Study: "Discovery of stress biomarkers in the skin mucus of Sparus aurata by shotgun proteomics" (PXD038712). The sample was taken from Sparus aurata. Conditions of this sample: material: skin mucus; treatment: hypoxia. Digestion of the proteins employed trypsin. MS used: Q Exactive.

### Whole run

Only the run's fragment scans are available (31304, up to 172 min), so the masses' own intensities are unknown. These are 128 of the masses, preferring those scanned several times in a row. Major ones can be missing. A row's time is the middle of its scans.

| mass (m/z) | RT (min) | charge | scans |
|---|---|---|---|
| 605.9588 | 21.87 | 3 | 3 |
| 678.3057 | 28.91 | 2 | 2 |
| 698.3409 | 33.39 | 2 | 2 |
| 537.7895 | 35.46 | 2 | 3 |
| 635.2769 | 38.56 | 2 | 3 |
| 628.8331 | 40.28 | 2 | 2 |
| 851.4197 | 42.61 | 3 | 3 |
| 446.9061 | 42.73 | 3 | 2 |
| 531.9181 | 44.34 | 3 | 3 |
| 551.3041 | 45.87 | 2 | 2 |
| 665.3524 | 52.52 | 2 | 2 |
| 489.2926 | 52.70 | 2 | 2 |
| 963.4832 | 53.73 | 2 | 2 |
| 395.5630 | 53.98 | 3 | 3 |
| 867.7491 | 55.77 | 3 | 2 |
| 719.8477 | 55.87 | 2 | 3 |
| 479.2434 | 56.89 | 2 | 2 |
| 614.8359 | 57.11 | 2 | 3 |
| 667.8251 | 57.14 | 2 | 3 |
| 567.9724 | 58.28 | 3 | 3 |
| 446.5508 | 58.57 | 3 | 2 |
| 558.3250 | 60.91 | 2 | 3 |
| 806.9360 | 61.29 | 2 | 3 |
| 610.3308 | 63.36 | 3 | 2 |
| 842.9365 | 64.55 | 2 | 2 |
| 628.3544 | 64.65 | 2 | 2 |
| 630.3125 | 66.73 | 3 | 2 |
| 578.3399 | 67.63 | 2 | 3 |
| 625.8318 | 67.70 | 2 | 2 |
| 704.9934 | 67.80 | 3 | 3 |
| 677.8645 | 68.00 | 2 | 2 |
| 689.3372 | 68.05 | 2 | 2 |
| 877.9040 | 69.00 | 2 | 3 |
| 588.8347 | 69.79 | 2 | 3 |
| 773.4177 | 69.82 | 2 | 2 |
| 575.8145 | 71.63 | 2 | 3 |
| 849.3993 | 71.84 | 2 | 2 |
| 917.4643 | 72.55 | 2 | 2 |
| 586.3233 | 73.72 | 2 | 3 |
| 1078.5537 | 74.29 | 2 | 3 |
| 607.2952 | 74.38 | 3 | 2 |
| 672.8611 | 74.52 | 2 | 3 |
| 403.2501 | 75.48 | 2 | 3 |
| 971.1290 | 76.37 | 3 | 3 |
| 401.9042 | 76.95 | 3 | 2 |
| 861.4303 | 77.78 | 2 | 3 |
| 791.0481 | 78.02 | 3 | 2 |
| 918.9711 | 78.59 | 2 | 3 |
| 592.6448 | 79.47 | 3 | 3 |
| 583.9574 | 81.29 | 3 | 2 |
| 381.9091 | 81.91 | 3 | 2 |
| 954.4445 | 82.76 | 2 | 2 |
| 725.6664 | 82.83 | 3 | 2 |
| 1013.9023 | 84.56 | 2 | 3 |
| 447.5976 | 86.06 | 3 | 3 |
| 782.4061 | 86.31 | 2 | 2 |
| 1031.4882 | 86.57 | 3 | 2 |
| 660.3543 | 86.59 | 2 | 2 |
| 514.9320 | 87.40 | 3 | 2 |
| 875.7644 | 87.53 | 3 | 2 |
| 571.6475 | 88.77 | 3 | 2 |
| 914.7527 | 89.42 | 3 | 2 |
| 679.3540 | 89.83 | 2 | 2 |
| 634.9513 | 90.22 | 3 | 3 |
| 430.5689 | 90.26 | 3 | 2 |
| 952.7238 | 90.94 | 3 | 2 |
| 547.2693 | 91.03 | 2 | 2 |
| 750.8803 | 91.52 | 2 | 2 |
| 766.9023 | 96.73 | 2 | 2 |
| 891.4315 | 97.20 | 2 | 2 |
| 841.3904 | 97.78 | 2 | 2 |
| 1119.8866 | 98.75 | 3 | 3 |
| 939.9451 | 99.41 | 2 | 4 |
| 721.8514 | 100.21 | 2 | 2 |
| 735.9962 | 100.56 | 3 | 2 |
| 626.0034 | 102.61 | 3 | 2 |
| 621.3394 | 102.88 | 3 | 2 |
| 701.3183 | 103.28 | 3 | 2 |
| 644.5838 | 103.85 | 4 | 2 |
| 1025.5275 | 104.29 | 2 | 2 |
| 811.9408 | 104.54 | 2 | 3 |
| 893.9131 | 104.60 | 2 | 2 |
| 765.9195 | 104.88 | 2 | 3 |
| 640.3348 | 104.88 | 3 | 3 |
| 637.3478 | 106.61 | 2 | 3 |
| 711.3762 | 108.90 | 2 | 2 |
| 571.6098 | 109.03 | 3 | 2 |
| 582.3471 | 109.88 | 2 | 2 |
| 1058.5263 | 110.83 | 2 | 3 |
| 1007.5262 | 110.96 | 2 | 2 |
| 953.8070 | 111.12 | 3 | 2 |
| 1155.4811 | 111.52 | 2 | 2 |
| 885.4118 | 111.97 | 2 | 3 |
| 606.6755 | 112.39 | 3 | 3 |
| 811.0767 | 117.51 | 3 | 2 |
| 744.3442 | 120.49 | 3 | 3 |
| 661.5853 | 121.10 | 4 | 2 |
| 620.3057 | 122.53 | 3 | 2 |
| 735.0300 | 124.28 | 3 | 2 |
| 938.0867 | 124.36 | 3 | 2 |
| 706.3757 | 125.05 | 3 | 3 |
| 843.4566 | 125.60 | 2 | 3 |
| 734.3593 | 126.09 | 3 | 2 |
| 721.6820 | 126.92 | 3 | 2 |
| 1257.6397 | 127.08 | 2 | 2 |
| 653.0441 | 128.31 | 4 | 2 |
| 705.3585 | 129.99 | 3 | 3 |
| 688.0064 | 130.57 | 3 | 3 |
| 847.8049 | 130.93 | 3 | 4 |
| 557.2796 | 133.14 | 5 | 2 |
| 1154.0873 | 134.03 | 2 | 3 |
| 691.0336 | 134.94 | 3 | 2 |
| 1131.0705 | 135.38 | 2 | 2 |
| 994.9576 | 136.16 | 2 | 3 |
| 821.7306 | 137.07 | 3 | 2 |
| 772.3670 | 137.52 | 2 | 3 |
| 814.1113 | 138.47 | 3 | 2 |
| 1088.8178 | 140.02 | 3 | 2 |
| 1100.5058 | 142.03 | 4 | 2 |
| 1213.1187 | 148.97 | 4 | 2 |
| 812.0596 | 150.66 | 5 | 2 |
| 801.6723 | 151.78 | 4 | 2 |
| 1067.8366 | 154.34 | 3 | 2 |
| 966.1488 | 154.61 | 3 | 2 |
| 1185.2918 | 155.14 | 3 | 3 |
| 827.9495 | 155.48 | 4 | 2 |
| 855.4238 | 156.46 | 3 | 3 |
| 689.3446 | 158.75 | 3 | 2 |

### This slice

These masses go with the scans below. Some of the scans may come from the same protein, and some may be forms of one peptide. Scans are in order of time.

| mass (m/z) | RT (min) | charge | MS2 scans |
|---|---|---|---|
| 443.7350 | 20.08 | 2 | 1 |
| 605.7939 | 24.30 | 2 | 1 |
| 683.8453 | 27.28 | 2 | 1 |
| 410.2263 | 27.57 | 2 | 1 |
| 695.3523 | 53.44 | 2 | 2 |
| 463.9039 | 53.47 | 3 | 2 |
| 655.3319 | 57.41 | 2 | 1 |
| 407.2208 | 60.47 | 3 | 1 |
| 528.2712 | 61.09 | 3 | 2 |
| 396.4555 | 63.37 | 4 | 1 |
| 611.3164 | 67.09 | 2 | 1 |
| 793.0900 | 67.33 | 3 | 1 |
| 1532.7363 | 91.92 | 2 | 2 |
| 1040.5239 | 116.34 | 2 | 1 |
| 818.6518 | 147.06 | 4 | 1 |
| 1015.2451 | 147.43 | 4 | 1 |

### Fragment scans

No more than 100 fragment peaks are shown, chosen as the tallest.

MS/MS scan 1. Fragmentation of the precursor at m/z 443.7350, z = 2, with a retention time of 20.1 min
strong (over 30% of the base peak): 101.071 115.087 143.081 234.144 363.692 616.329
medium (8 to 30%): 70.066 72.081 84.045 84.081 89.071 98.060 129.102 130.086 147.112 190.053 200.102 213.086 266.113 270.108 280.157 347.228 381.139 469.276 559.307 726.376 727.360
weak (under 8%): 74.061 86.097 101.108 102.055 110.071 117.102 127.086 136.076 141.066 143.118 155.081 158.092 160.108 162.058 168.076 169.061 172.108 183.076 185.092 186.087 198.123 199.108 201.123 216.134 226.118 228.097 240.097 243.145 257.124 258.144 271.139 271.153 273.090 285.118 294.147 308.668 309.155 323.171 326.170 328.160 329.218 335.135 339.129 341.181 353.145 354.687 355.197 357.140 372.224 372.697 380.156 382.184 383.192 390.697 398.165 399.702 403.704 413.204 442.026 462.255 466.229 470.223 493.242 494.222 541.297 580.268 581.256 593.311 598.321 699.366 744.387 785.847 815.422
Interpretation: AAQGPDLSK
Estimated confidence: secure, 99%
From: Keratin, type I cytoskeletal 13-like (LOC115575999, A0A671WEC4) (or a close relative)
Peak annotations: 70.066 immonium P | 84.045 immonium Q-NH3 | 84.081 immonium K-NH3 | 86.097 immonium L/I | 101.071 immonium Q | 101.108 immonium K | 115.087 a2 | 127.086 int GP-CO | 129.102 y1-H2O | 130.086 y1-NH3 | 143.081 b2 | 147.112 y1 | 155.081 int GP | 158.092 int QG-CO | 172.108 int AQ-CO | 185.092 int PD-CO | 186.087 int QG | 200.102 int AQ | 201.123 int LS | 213.086 int PD | 216.134 y2-H2O | 234.144 y2 | 243.145 a3 | 257.124 int AQG | 270.108 int GPD | 271.139 b3 | 271.153 y5-H2O²⁺ | 280.157 y5²⁺ | 308.668 y6²⁺ | 326.170 int PDL | 328.160 b4 | 329.218 y3-H2O | 347.228 y3 | 363.692 y7-H2O²⁺ | 372.697 y7²⁺ | 383.192 int GPDL | 398.165 int QGPD | 399.702 y8-NH3²⁺ | 413.204 int PDLS | 462.255 y4 | 541.297 y5-H2O | 559.307 y5 | 598.321 y6-H2O | 616.329 y6 | 726.376 y7-H2O | 727.360 y7-NH3 | 744.387 y7 | 815.422 y8

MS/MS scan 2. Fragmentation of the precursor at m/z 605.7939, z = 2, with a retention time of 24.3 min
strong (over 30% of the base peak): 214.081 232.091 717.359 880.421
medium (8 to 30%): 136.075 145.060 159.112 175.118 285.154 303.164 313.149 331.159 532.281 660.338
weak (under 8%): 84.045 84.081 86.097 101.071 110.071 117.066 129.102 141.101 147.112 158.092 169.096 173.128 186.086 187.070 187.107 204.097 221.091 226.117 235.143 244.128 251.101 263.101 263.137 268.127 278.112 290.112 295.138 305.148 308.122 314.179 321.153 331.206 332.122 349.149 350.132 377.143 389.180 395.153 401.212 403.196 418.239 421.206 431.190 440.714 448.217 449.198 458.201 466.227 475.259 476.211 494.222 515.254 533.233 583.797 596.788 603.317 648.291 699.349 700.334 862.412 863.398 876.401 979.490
Interpretation: SGSVYGGAGGSGVR
Estimated confidence: secure, 99%
From: Keratin, type I cytoskeletal 13-like (LOC115575999, A0A671WEC4) (or a close relative)
Peak annotations: 117.066 a2 | 136.075 immonium Y | 145.060 b2 | 158.092 y1-NH3 | 159.112 int SV-CO | 169.096 int SV-H2O | 175.118 y1 | 186.086 int GGA | 187.107 int SV | 204.097 a3 | 214.081 b3-H2O | 221.091 int YG | 226.117 int GSV-H2O | 232.091 b3 | 235.143 int VY-CO | 244.128 int GSV | 263.137 int VY | 278.112 int YGG | 303.164 a4 | 313.149 b4-H2O | 314.179 y3-NH3 | 331.159 b4 | 331.206 y3 | 349.149 int YGGA | 401.212 y4-NH3 | 418.239 y4 | 440.714 y10²⁺ | 466.227 a5 | 475.259 y5 | 476.211 b5-H2O | 494.222 b5 | 515.254 y6-NH3 | 532.281 y6 | 533.233 b6-H2O | 596.788 precursor-H2O²⁺ | 603.317 y7 | 660.338 y8 | 699.349 y9-H2O | 700.334 y9-NH3 | 717.359 y9 | 862.412 y10-H2O | 863.398 y10-NH3 | 880.421 y10 | 979.490 y11

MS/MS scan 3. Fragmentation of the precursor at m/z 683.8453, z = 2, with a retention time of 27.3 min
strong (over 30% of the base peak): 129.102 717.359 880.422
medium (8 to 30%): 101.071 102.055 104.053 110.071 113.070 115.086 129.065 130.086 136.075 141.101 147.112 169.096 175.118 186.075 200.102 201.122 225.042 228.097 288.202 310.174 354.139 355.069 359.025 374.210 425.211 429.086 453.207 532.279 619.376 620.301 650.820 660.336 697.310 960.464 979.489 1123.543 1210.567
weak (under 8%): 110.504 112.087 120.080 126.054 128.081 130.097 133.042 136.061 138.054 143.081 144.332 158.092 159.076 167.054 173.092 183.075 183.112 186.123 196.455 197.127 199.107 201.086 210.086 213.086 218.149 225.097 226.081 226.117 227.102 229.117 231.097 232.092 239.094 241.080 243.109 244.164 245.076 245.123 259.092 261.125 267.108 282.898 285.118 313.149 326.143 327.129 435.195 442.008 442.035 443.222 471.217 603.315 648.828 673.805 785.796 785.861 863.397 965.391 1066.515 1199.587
Compared with scan 2, this peptide measures about 156.10 Da heavier. Recurring here: scan 2's y1, y6, y7, y8, y9, y10 and y11.
Interpretation: RSGSVYGGAGGSGVR
Estimated confidence: secure, 99%
From: Keratin, type I cytoskeletal 13-like (LOC115575999, A0A671WEC4) (or a close relative)
Peak annotations: 112.087 immonium R-NH3 | 136.075 immonium Y | 158.092 y1-NH3 | 175.118 y1 | 232.092 int SGS | 243.109 int GGAG | 532.279 y6 | 603.315 y7 | 660.336 y8 | 717.359 y9 | 863.397 y10-NH3 | 880.422 y10 | 979.489 y11 | 1066.515 y12 | 1123.543 y13 | 1210.567 y14

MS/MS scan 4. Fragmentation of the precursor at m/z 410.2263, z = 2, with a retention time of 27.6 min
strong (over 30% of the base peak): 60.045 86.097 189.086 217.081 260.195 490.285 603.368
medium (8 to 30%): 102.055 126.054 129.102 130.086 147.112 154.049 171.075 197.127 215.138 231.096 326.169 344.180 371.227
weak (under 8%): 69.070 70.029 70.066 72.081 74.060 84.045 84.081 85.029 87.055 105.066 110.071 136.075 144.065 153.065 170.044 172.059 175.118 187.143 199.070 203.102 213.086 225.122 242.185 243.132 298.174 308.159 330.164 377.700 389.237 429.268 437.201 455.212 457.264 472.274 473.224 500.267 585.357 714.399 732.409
Interpretation: SEITEIK
Estimated confidence: secure, 98%
From: Keratin, type I cytoskeletal 13-like (LOC115575999, A0A671WEC4) (or a close relative)
Peak annotations: 60.045 a1 | 74.060 immonium T | 84.045 immonium E-H2O | 84.081 immonium K-NH3 | 86.097 immonium L/I | 102.055 immonium E | 129.102 y1-H2O | 130.086 y1-NH3 | 147.112 y1 | 187.143 int IT-CO | 189.086 a2 | 197.127 int IT-H2O | 199.070 b2-H2O | 203.102 int TE-CO | 213.086 int TE-H2O | 215.138 int IT | 217.081 b2 | 225.122 int EI-H2O | 231.096 int TE | 242.185 y2-H2O | 243.132 int EI | 260.195 y2 | 326.169 int EIT-H2O | 330.164 b3 | 344.180 int EIT | 371.227 y3-H2O | 389.237 y3 | 457.264 int ITEI | 472.274 y4-H2O | 473.224 int EITE | 490.285 y4 | 585.357 y5-H2O | 603.368 y5 | 714.399 y6-H2O | 732.409 y6

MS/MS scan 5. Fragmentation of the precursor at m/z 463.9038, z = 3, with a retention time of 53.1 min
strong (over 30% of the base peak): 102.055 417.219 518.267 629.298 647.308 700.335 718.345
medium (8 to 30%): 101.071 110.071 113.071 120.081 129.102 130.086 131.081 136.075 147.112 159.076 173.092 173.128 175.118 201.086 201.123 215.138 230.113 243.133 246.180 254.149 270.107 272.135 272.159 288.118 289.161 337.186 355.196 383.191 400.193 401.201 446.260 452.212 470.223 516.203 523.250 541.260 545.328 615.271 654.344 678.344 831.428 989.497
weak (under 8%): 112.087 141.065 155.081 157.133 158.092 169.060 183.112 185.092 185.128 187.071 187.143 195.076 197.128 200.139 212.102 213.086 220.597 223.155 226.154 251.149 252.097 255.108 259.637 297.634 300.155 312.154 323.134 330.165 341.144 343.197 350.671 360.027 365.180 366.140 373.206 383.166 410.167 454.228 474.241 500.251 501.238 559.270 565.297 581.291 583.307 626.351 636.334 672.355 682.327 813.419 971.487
Interpretation: ASLEGTLAETQNR
Estimated confidence: secure, 99%
From: Keratin, type I cytoskeletal 13-like (LOC115575999, A0A671WEC4) (or a close relative)
Peak annotations: 101.071 immonium Q | 102.055 immonium E | 112.087 immonium R-NH3 | 131.081 a2 | 141.065 b2-H2O | 157.133 int LA-CO | 158.092 y1-NH3 | 159.076 b2 | 169.060 int EG-H2O | 173.092 int AE-CO | 173.128 int SL-CO | 175.118 y1 | 183.112 int SL-H2O | 185.128 int LA | 187.071 int EG | 187.143 int TL-CO | 197.128 int TL-H2O | 201.086 int AE | 201.123 int SL | 212.102 int TQ-H2O | 215.138 int TL | 230.113 int TQ | 243.133 int LE | 254.149 b3-H2O | 259.637 y4²⁺ | 270.107 int EGT-H2O | 272.135 y2-NH3 | 272.159 b3 | 288.118 int EGT | 289.161 y2 | 300.155 int LEG | 312.154 int SLE-H2O | 330.165 int SLE | 343.197 int GTLA | 350.671 y6-H2O²⁺ | 373.206 a4 | 383.191 b4-H2O | 400.193 y3-NH3 | 401.201 b4 | 417.219 y3 | 500.251 y4-H2O | 501.238 y4-NH3 | 518.267 y4 | 541.260 b6-H2O | 559.270 b6 | 629.298 y5-H2O | 647.308 y5 | 654.344 b7-H2O | 672.355 b7 | 700.335 y6-H2O | 718.345 y6 | 813.419 y7-H2O | 831.428 y7 | 971.487 y9-H2O | 989.497 y9

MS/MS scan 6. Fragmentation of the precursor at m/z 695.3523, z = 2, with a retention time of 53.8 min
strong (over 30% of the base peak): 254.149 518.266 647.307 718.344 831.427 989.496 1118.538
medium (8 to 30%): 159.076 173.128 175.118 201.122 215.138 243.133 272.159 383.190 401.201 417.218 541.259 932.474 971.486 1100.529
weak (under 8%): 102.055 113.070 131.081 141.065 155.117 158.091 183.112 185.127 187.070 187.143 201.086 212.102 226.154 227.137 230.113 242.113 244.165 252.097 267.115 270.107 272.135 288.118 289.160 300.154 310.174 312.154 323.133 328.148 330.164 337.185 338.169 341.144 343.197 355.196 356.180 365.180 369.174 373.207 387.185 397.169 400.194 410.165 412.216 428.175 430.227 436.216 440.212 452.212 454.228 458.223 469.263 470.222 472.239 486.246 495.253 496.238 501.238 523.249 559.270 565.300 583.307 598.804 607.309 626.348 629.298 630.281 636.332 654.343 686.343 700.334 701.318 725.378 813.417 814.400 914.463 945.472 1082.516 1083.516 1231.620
Same neutral mass as scan 5, at another charge. Recurring here: that scan's y1, y2, y3, y4, y5, y6, y7 and y9.
Interpretation: ASLEGTLAETQNR
Estimated confidence: secure, 99%
From: Keratin, type I cytoskeletal 13-like (LOC115575999, A0A671WEC4) (or a close relative)
Peak annotations: 102.055 immonium E | 131.081 a2 | 141.065 b2-H2O | 158.091 y1-NH3 | 159.076 b2 | 173.128 int SL-CO | 175.118 y1 | 183.112 int SL-H2O | 185.127 int LA | 187.070 int EG | 187.143 int TL-CO | 201.086 int AE | 201.122 int SL | 212.102 int TQ-H2O | 215.138 int TL | 230.113 int TQ | 243.133 int LE | 244.165 a3 | 254.149 b3-H2O | 270.107 int EGT-H2O | 272.135 y2-NH3 | 272.159 b3 | 288.118 int EGT | 289.160 y2 | 300.154 int LEG | 312.154 int SLE-H2O | 330.164 int SLE | 343.197 int GTLA | 373.207 a4 | 383.190 b4-H2O | 387.185 int SLEG | 400.194 y3-NH3 | 401.201 b4 | 417.218 y3 | 430.227 a5 | 440.212 b5-H2O | 458.223 b5 | 486.246 y9-H2O²⁺ | 495.253 y9²⁺ | 501.238 y4-NH3 | 518.266 y4 | 541.259 b6-H2O | 559.270 b6 | 607.309 y11-H2O²⁺ | 629.298 y5-H2O | 630.281 y5-NH3 | 647.307 y5 | 654.343 b7-H2O | 686.343 precursor-H2O²⁺ | 700.334 y6-H2O | 701.318 y6-NH3 | 718.344 y6 | 725.378 b8-H2O | 813.417 y7-H2O | 814.400 y7-NH3 | 831.427 y7 | 914.463 y8-H2O | 932.474 y8 | 971.486 y9-H2O | 989.496 y9 | 1100.529 y10-H2O | 1118.538 y10 | 1231.620 y11

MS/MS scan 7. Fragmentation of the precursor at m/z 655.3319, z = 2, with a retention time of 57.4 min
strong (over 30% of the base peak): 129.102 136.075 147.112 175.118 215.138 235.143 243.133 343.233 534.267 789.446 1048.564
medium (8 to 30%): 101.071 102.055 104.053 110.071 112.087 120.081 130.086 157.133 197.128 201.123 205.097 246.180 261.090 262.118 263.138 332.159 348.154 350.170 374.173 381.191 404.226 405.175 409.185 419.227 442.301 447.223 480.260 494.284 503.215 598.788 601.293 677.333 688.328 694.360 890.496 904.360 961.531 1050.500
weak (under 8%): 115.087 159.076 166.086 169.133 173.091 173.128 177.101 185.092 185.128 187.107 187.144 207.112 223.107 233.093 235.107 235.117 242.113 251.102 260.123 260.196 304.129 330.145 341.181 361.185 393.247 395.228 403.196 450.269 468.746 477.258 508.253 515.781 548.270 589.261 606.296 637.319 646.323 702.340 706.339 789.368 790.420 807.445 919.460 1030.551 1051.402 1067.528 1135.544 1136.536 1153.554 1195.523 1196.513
Interpretation: LEMEIAEYRR
Estimated confidence: secure, 99%
From: Keratin, type I cytoskeletal 13-like (LOC115575999, A0A671WEC4) (or a close relative)
Peak annotations: 102.055 immonium E | 104.053 immonium M | 112.087 immonium R-NH3 | 136.075 immonium Y | 175.118 y1 | 215.138 a2 | 243.133 b2 | 374.173 b3 | 404.226 y6²⁺ | 468.746 y7²⁺ | 477.258 y3-NH3 | 494.284 y3 | 503.215 b4 | 534.267 y8²⁺ | 598.788 y9²⁺ | 606.296 y4-NH3 | 646.323 precursor-H2O²⁺ | 677.333 y5-NH3 | 694.360 y5 | 790.420 y6-NH3 | 807.445 y6 | 919.460 y7-NH3 | 1050.500 y8-NH3 | 1067.528 y8 | 1135.544 b9

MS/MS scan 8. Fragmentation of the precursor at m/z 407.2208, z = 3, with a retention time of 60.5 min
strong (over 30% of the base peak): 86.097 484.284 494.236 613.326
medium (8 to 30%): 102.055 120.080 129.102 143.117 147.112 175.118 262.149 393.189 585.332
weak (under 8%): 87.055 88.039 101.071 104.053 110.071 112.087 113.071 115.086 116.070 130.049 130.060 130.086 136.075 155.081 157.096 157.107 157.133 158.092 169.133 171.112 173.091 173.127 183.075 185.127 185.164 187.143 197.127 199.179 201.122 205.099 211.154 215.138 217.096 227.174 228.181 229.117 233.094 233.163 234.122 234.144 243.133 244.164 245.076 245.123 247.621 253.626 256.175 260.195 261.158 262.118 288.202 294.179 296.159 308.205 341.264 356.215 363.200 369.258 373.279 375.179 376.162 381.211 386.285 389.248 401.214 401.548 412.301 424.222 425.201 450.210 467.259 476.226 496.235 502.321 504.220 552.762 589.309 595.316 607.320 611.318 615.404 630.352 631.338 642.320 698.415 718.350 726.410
Interpretation: RVLDELTMSR
Estimated confidence: secure, 99%
From: Keratin, type I cytoskeletal 13-like (LOC115575999, A0A671WEC4) (or a close relative)
Peak annotations: 86.097 immonium L/I | 88.039 immonium D | 102.055 immonium E | 104.053 immonium M | 112.087 immonium R-NH3 | 120.080 b2-NH3²⁺ | 157.107 y1-H2O | 158.092 y1-NH3 | 175.118 y1 | 187.143 int LT-CO | 197.127 int LT-H2O | 201.122 int LD-CO | 205.099 int TM-CO | 215.138 int LT | 228.181 a2 | 229.117 int LD | 233.094 int TM | 243.133 int EL | 245.076 int DE | 245.123 y2-NH3 | 247.621 y4²⁺ | 256.175 b2 | 262.149 y2 | 341.264 a3 | 369.258 b3 | 375.179 y3-H2O | 376.162 y3-NH3 | 393.189 y3 | 401.214 precursor-H2O³⁺ | 401.548 precursor-H2O³⁺+i | 467.259 b4-NH3 | 476.226 y4-H2O | 484.284 b4 | 494.236 y4 | 585.332 a5 | 589.309 y5-H2O | 595.316 b5-H2O | 607.320 y5 | 613.326 b5 | 698.415 a6 | 718.350 y6-H2O | 726.410 b6

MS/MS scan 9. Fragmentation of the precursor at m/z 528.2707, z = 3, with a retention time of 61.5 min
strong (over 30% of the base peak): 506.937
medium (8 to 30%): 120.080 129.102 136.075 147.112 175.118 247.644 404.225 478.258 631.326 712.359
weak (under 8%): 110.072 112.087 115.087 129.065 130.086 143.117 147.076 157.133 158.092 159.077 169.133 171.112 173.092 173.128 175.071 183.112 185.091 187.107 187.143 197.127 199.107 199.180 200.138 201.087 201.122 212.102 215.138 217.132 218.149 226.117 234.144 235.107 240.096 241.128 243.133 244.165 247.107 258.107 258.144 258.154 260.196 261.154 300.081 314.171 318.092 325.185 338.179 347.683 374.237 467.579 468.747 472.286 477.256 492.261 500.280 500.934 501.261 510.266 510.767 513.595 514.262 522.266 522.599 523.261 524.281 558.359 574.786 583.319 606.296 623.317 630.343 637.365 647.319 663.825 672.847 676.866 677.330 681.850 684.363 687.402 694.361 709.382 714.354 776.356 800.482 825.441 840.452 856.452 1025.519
Against scan 7, the neutral mass is about 273.14 Da heavier. The peaks in common include that scan's y1, y5, y6²⁺ and y7²⁺. Moved by the same mass: scan 7's b3 to 647.319 (b5 here), b4 to 776.356 (b6 here).
Interpretation: TRLEM(ox)EIAEYRR
Estimated confidence: secure, 99%
From: Keratin, type I cytoskeletal 13-like (LOC115575999, A0A671WEC4) (or a close relative)
Peak annotations: 112.087 immonium R-NH3 | 136.075 immonium Y | 158.092 y1-NH3 | 175.118 y1 | 241.128 b2-NH3 | 247.644 y3²⁺ | 258.154 b2 | 314.171 int EIA | 347.683 y5²⁺ | 404.225 y6²⁺ | 468.747 y7²⁺ | 472.286 a4 | 477.256 y3-NH3 | 500.280 b4 | 506.937 precursor-CH4SO³⁺ | 522.266 precursor-H2O³⁺ | 522.599 precursor-NH3³⁺ | 583.319 b5-CH4SO | 606.296 y4-NH3 | 623.317 y4 | 647.319 b5 | 677.330 y5-NH3 | 694.361 y5 | 712.359 b6-CH4SO | 776.356 b6 | 825.441 b7-CH4SO | 1025.519 b9-CH4SO

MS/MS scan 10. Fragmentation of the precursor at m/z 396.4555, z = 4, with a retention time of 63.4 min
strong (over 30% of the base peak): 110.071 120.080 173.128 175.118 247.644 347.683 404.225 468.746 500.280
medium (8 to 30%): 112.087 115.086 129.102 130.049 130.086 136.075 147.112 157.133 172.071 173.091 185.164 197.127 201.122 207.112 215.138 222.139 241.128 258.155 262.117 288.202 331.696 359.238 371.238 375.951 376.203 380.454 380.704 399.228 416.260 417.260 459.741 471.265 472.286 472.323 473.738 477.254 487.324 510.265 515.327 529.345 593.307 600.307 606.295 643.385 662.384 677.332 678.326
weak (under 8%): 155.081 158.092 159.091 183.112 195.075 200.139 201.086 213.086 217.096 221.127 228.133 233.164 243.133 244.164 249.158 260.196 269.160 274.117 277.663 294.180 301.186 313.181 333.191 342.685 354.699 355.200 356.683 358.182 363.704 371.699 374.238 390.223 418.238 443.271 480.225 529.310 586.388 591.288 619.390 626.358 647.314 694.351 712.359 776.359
Same neutral mass as scan 9, at another charge, but 2 min later. Recurring here: that scan's b4, b5, b6, y1, y3²⁺, y5²⁺, y6²⁺ and y7²⁺.
Interpretation: TRLEM(ox)EIAEYRR
Estimated confidence: secure, 99%
From: Keratin, type I cytoskeletal 13-like (LOC115575999, A0A671WEC4) (or a close relative)
Peak annotations: 112.087 immonium R-NH3 | 136.075 immonium Y | 158.092 y1-NH3 | 175.118 y1 | 241.128 b2-NH3 | 247.644 y3²⁺ | 258.155 b2 | 347.683 y5²⁺ | 371.238 b3 | 380.454 precursor-CH4SO⁴⁺ | 380.704 precursor-CH4SO⁴⁺+i | 404.225 y6²⁺ | 459.741 y7-H2O²⁺ | 468.746 y7²⁺ | 472.286 a4 | 477.254 y3-NH3 | 500.280 b4 | 606.295 y4-NH3 | 647.314 b5 | 677.332 y5-NH3 | 712.359 b6-CH4SO | 776.359 b6
Probable co-eluting peptide: GRGSLEVLNLK [z=3] - 147.112 y1 | 260.196 y2 | 358.182 b4 | 374.238 y3 | 471.265 b5 | 487.324 y4 | 586.388 y5 | 600.307 b6

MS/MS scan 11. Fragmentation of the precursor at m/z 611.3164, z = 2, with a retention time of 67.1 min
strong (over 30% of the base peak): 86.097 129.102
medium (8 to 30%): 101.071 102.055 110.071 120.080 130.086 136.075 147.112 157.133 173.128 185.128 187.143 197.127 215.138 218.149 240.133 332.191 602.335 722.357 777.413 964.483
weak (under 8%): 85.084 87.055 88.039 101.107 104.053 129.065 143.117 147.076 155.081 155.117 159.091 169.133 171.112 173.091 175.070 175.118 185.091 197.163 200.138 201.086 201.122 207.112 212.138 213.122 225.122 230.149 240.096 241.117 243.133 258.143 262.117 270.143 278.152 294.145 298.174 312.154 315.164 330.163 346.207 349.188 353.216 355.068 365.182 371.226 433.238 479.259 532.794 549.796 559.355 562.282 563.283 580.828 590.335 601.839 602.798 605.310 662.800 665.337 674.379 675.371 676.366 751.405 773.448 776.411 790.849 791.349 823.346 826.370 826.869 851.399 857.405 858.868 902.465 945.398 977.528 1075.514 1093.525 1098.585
Interpretation: KELEGWFNAK
Estimated confidence: secure, 99%
From: Keratin, type I cytoskeletal 13-like (LOC115575999, A0A671WEC4) (or a close relative)
Peak annotations: 86.097 immonium L/I | 87.055 immonium N | 101.107 a1 | 102.055 immonium E | 120.080 immonium F | 129.102 y1-H2O | 130.086 y1-NH3 | 147.112 y1 | 159.091 immonium W | 200.138 y2-H2O | 201.122 y2-NH3 | 218.149 y2 | 230.149 a2 | 240.133 b2-H2O | 241.117 b2-NH3 | 258.143 b2 | 270.143 b5-H2O²⁺ | 315.164 y3-NH3 | 332.191 y3 | 353.216 b3-H2O | 371.226 b3 | 479.259 y4 | 602.798 precursor-NH3²⁺ | 665.337 y5 | 722.357 y6 | 851.399 y7 | 964.483 y8 | 1075.514 b9 | 1093.525 y9
Probable co-eluting peptide: ELSITLESAQK [z=2] - 243.133 b2 | 330.163 b3 | 346.207 y3 | 433.238 y4 | 562.282 y5 | 776.411 y7

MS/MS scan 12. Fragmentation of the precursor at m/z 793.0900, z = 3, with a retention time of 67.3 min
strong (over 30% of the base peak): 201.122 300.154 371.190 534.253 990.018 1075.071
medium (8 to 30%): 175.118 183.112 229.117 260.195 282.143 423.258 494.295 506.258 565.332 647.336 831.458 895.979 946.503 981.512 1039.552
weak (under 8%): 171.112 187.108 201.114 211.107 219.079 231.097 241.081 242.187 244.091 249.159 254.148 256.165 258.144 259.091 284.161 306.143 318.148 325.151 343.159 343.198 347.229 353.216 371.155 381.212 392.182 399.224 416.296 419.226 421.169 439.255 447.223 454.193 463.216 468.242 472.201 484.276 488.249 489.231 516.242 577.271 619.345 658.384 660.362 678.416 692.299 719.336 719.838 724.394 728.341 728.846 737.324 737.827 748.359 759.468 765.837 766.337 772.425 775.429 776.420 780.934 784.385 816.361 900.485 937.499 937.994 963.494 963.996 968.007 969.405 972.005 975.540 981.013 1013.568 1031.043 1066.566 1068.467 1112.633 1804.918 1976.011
Interpretation: EVAVSTETLQTSRSEITEIKR
Estimated confidence: secure, 99%
From: Keratin, type I cytoskeletal 13-like (LOC115575999, A0A671WEC4) (or a close relative)
Peak annotations: 171.112 int VA | 175.118 y1 | 187.108 int VS | 201.122 a2 | 211.107 b2-H2O | 229.117 b2 | 231.097 int TE | 242.187 int IK | 258.144 int AVS | 282.143 b3-H2O | 300.154 b3 | 343.198 int TLQ | 381.212 b4-H2O | 399.224 b4 | 416.296 y3 | 468.242 b5-H2O | 660.362 y11²⁺ | 724.394 y12²⁺ | 759.468 y6 | 772.425 y13-NH3²⁺ | 780.934 y13²⁺ | 831.458 y14²⁺ | 895.979 y15²⁺ | 937.499 y16-H2O²⁺ | 937.994 y16-NH3²⁺ | 946.503 y16²⁺ | 975.540 y8 | 981.013 y17-H2O²⁺ | 981.512 y17-NH3²⁺ | 990.018 y17²⁺ | 1031.043 y18-NH3²⁺ | 1039.552 y18²⁺ | 1066.566 y19-NH3²⁺ | 1075.071 y19²⁺

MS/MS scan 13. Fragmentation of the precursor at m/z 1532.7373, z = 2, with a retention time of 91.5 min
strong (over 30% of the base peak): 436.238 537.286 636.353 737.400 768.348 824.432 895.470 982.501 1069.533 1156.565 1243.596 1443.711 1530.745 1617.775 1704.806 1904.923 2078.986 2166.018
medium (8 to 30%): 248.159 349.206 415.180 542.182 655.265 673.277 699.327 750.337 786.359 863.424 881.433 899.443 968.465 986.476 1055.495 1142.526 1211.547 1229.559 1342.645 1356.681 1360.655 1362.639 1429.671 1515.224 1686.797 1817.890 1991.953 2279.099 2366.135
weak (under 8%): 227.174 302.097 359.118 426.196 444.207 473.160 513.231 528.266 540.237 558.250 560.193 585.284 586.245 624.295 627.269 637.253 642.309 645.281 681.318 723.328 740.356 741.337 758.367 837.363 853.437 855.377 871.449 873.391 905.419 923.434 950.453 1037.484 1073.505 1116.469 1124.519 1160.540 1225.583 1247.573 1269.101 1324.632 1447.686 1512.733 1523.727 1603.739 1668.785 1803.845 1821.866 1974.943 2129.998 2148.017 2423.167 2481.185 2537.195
Interpretation: LLDGEGGGSISSSSLSSSSLSSSSASTVTSTTK
Estimated confidence: secure, 99%
From: Keratin, type I cytoskeletal 13-like (LOC115575999, A0A671WEC4) (or a close relative)
Peak annotations: 227.174 b2 | 248.159 y2 | 302.097 int DGE | 349.206 y3 | 359.118 int DGEG | 415.180 int LDGE | 436.238 y4 | 528.266 b5 | 537.286 y5 | 585.284 b6 | 624.295 b7-H2O | 636.353 y6 | 642.309 b7 | 681.318 b8-H2O | 699.327 b8 | 737.400 y7 | 758.367 a9 | 768.348 b9-H2O | 786.359 b9 | 824.432 y8 | 871.449 a10 | 881.433 b10-H2O | 895.470 y9 | 899.443 b10 | 968.465 b11-H2O | 982.501 y10 | 986.476 b11 | 1055.495 b12-H2O | 1069.533 y11 | 1073.505 b12 | 1142.526 b13-H2O | 1156.565 y12 | 1160.540 b13 | 1225.583 y13-H2O | 1229.559 b14-H2O | 1243.596 y13 | 1247.573 b14 | 1269.101 y28²⁺ | 1342.645 b15-H2O | 1356.681 y14 | 1360.655 b15 | 1429.671 b16-H2O | 1443.711 y15 | 1447.686 b16 | 1512.733 y16-H2O | 1523.727 precursor-H2O²⁺ | 1530.745 y16 | 1603.739 b18-H2O | 1617.775 y17 | 1686.797 y18-H2O | 1704.806 y18 | 1803.845 b20-H2O | 1817.890 y19 | 1821.866 b20 | 1904.923 y20 | 1974.943 y21-NH3 | 1991.953 y21 | 2078.986 y22 | 2148.017 y23-H2O | 2166.018 y23 | 2279.099 y24 | 2366.135 y25 | 2423.167 y26 | 2537.195 y28

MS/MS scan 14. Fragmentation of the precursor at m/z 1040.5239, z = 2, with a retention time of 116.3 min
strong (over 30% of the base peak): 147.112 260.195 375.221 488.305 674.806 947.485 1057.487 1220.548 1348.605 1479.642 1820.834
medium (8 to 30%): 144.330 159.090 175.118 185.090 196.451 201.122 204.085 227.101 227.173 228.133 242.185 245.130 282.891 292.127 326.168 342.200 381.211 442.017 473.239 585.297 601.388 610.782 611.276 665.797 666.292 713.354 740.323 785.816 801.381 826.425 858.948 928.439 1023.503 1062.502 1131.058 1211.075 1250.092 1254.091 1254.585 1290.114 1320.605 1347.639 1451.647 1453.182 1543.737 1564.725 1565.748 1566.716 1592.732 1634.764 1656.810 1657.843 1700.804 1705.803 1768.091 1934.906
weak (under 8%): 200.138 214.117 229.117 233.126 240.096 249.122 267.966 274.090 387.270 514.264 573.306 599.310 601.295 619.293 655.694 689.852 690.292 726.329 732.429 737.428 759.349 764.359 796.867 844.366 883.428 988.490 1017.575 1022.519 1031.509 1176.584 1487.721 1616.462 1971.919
Interpretation: ADLERQSQEYQMLLDIK
Estimated confidence: secure, 99%
From: Keratin, type I cytoskeletal 13-like (LOC115575999, A0A671WEC4) (or a close relative)
Peak annotations: 147.112 y1 | 201.122 int DL-CO | 227.173 int LL | 229.117 int DL | 242.185 y2-H2O | 245.130 int ML | 260.195 y2 | 292.127 int YQ | 342.200 int LLD | 375.221 y3 | 473.239 int MLLD | 488.305 y4 | 585.297 b5 | 601.388 y5 | 610.782 b10²⁺ | 665.797 b11-H2O²⁺ | 666.292 b11-NH3²⁺ | 674.806 b11²⁺ | 713.354 b6 | 732.429 y6 | 740.323 b12²⁺ | 796.867 b13²⁺ | 826.425 y13²⁺ | 928.439 b8 | 947.485 y15²⁺ | 1031.509 precursor-H2O²⁺ | 1057.487 b9 | 1220.548 b10 | 1320.605 a11 | 1348.605 b11 | 1451.647 a12 | 1479.642 b12 | 1564.725 a13 | 1592.732 b13 | 1705.803 b14 | 1820.834 b15

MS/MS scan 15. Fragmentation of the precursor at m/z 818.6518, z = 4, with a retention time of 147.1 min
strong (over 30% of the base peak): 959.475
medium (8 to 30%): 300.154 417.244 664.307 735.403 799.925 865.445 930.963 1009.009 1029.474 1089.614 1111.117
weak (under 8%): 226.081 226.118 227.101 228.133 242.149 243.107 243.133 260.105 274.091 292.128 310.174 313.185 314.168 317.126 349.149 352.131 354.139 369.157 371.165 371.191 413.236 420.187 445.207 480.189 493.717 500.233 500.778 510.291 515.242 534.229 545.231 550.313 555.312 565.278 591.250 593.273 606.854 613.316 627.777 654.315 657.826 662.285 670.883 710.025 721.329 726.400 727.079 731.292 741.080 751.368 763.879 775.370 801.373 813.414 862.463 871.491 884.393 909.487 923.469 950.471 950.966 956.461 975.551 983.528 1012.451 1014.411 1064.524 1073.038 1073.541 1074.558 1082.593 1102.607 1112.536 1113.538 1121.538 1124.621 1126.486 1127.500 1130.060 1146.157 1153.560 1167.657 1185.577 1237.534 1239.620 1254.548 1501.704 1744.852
Interpretation: YGMQLAGYQNQVGMMEEQLVQLRADLER at M+1
Estimated confidence: secure, 99%
From: Keratin, type I cytoskeletal 13-like (LOC115575999, A0A671WEC4) (or a close relative)
Peak annotations: 228.133 int QV | 242.149 int QL | 243.107 int QN | 243.133 int LE | 260.105 int MQ | 292.128 int YQ | 300.154 int ADL | 313.185 int QLA | 317.126 int GMQ | 349.149 int GYQ | 352.131 b3 | 371.165 int QNQ | 371.191 int EQL | 417.244 y3 | 420.187 int AGYQ | 480.189 b4 | 500.233 int EEQL | 500.778 y8²⁺ | 515.242 y4-NH3 | 534.229 int YQNQ | 550.313 y9²⁺ | 565.278 a5 | 593.273 b5 | 606.854 y10²⁺ | 664.307 b6 | 670.883 y11²⁺ | 721.329 b7 | 726.400 y12-H2O²⁺ | 735.403 y12²⁺ | 799.925 y13²⁺ | 865.445 y14²⁺ | 884.393 b8 | 930.963 y15²⁺ | 950.471 y16-H2O²⁺ | 950.966 y16-NH3²⁺ | 959.475 y16²⁺ | 983.528 y8-NH3 | 1009.009 y17²⁺ | 1012.451 b9 | 1064.524 y18-NH3²⁺ | 1073.038 y18²⁺ | 1073.541 y18²⁺+i | 1082.593 y9-NH3 | 1121.538 y19-NH3²⁺ | 1126.486 b10 | 1130.060 y19²⁺ | 1185.577 y20-NH3²⁺ | 1237.534 b11-NH3 | 1254.548 b11

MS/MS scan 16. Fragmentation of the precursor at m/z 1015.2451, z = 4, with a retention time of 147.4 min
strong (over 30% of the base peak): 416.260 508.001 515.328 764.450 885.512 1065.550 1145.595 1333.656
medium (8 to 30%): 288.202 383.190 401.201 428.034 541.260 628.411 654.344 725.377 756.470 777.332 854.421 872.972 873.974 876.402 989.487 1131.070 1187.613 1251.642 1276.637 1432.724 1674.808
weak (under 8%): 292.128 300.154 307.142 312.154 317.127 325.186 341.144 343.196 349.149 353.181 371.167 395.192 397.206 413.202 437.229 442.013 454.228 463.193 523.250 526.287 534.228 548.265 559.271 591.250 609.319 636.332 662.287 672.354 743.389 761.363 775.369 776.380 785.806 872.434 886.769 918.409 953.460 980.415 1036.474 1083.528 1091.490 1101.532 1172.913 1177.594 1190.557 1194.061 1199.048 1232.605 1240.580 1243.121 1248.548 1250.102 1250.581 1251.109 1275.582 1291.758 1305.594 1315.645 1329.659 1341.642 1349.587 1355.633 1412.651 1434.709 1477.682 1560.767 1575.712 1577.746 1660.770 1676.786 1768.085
Against scan 5, this peptide measures about 2668.26 Da heavier. Shared peaks include that scan's b4, b6 and b7.
Interpretation: ASLEGTLAETQNR(cit)YGMQLAGYQNQVGMMEEQLVQLR
Estimated confidence: favoured, 80%
Lower-ranked matches: ASLEGTLAETQNRYGMQLAGYQNQVGMMEEQLVQLR at M+1 (outside chance, 10%); other (outside chance, 10%)
The 1 Da shift has two readings: isotope or deamidation.
From: Keratin, type I cytoskeletal 13-like (LOC115575999, A0A671WEC4) (or a close relative)
Peak annotations for the first candidate: 288.202 y2 | 292.128 int YQ | 300.154 int LEG | 317.127 int GMQ | 343.196 int GTLA | 349.149 int GYQ | 371.167 int QNQ | 383.190 b4-H2O | 401.201 b4 | 416.260 y3 | 463.193 int GYQN | 515.328 y4 | 534.228 int YQNQ | 541.260 b6-H2O | 559.271 b6 | 628.411 y5 | 654.344 b7-H2O | 672.354 b7 | 725.377 b8-H2O | 743.389 b8 | 756.470 y6 | 854.421 b9-H2O | 872.434 b9 | 885.512 y7 | 1083.528 b11-H2O | 1101.532 b11 | 1145.595 y9 | 1240.580 b23-H2O²⁺ | 1276.637 y10 | 1315.645 y11-H2O | 1333.656 y11 | 1355.633 b13-NH3 | 1432.724 y12 | 1575.712 b15-NH3

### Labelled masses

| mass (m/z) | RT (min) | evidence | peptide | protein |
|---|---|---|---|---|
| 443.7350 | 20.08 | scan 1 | AAQGPDLSK | Keratin, type I cytoskeletal 13-like (A0A671WEC4) (or a close relative) |
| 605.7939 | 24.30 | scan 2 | SGSVYGGAGGSGVR | Keratin, type I cytoskeletal 13-like (A0A671WEC4) (or a close relative) |
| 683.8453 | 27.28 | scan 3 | RSGSVYGGAGGSGVR | Keratin, type I cytoskeletal 13-like (A0A671WEC4) (or a close relative) |
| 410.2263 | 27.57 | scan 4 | SEITEIK | Keratin, type I cytoskeletal 13-like (A0A671WEC4) (or a close relative) |
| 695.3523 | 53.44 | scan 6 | ASLEGTLAETQNR | Keratin, type I cytoskeletal 13-like (A0A671WEC4) (or a close relative) |
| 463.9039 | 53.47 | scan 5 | ASLEGTLAETQNR | Keratin, type I cytoskeletal 13-like (A0A671WEC4) (or a close relative) |
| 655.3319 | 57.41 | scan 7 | LEMEIAEYRR | Keratin, type I cytoskeletal 13-like (A0A671WEC4) (or a close relative) |
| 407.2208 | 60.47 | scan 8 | RVLDELTMSR | Keratin, type I cytoskeletal 13-like (A0A671WEC4) (or a close relative) |
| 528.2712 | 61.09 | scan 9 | TRLEM(ox)EIAEYRR | Keratin, type I cytoskeletal 13-like (A0A671WEC4) (or a close relative) |
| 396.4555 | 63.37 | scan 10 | TRLEM(ox)EIAEYRR | Keratin, type I cytoskeletal 13-like (A0A671WEC4) (or a close relative) |
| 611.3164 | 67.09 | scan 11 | KELEGWFNAK | Keratin, type I cytoskeletal 13-like (A0A671WEC4) (or a close relative) |
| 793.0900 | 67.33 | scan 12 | EVAVSTETLQTSRSEITEIKR | Keratin, type I cytoskeletal 13-like (A0A671WEC4) (or a close relative) |
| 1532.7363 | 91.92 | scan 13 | LLDGEGGGSISSSSLSSSSLSSSSASTVTSTTK | Keratin, type I cytoskeletal 13-like (A0A671WEC4) (or a close relative) |
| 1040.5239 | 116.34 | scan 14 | ADLERQSQEYQMLLDIK | Keratin, type I cytoskeletal 13-like (A0A671WEC4) (or a close relative) |
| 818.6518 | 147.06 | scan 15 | YGMQLAGYQNQVGMMEEQLVQLRADLER at M+1 | Keratin, type I cytoskeletal 13-like (A0A671WEC4) (or a close relative) |
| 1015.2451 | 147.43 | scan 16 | ASLEGTLAETQNR(cit)YGMQLAGYQNQVGMMEEQLVQLR (uncertain) | Keratin, type I cytoskeletal 13-like (A0A671WEC4) (or a close relative) |

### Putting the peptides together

- Scans 1, 2, 3, 4, 5, 6, 7, 8, 9, 10, 11, 12, 13, 14, 15 and 16: 14 peptides of Keratin, type I cytoskeletal 13-like (LOC115575999, A0A671WEC4). These scans cover residues 22-36, 207-216, 258-266, 284-293, 300-320 and 337-434 of its 461 residues.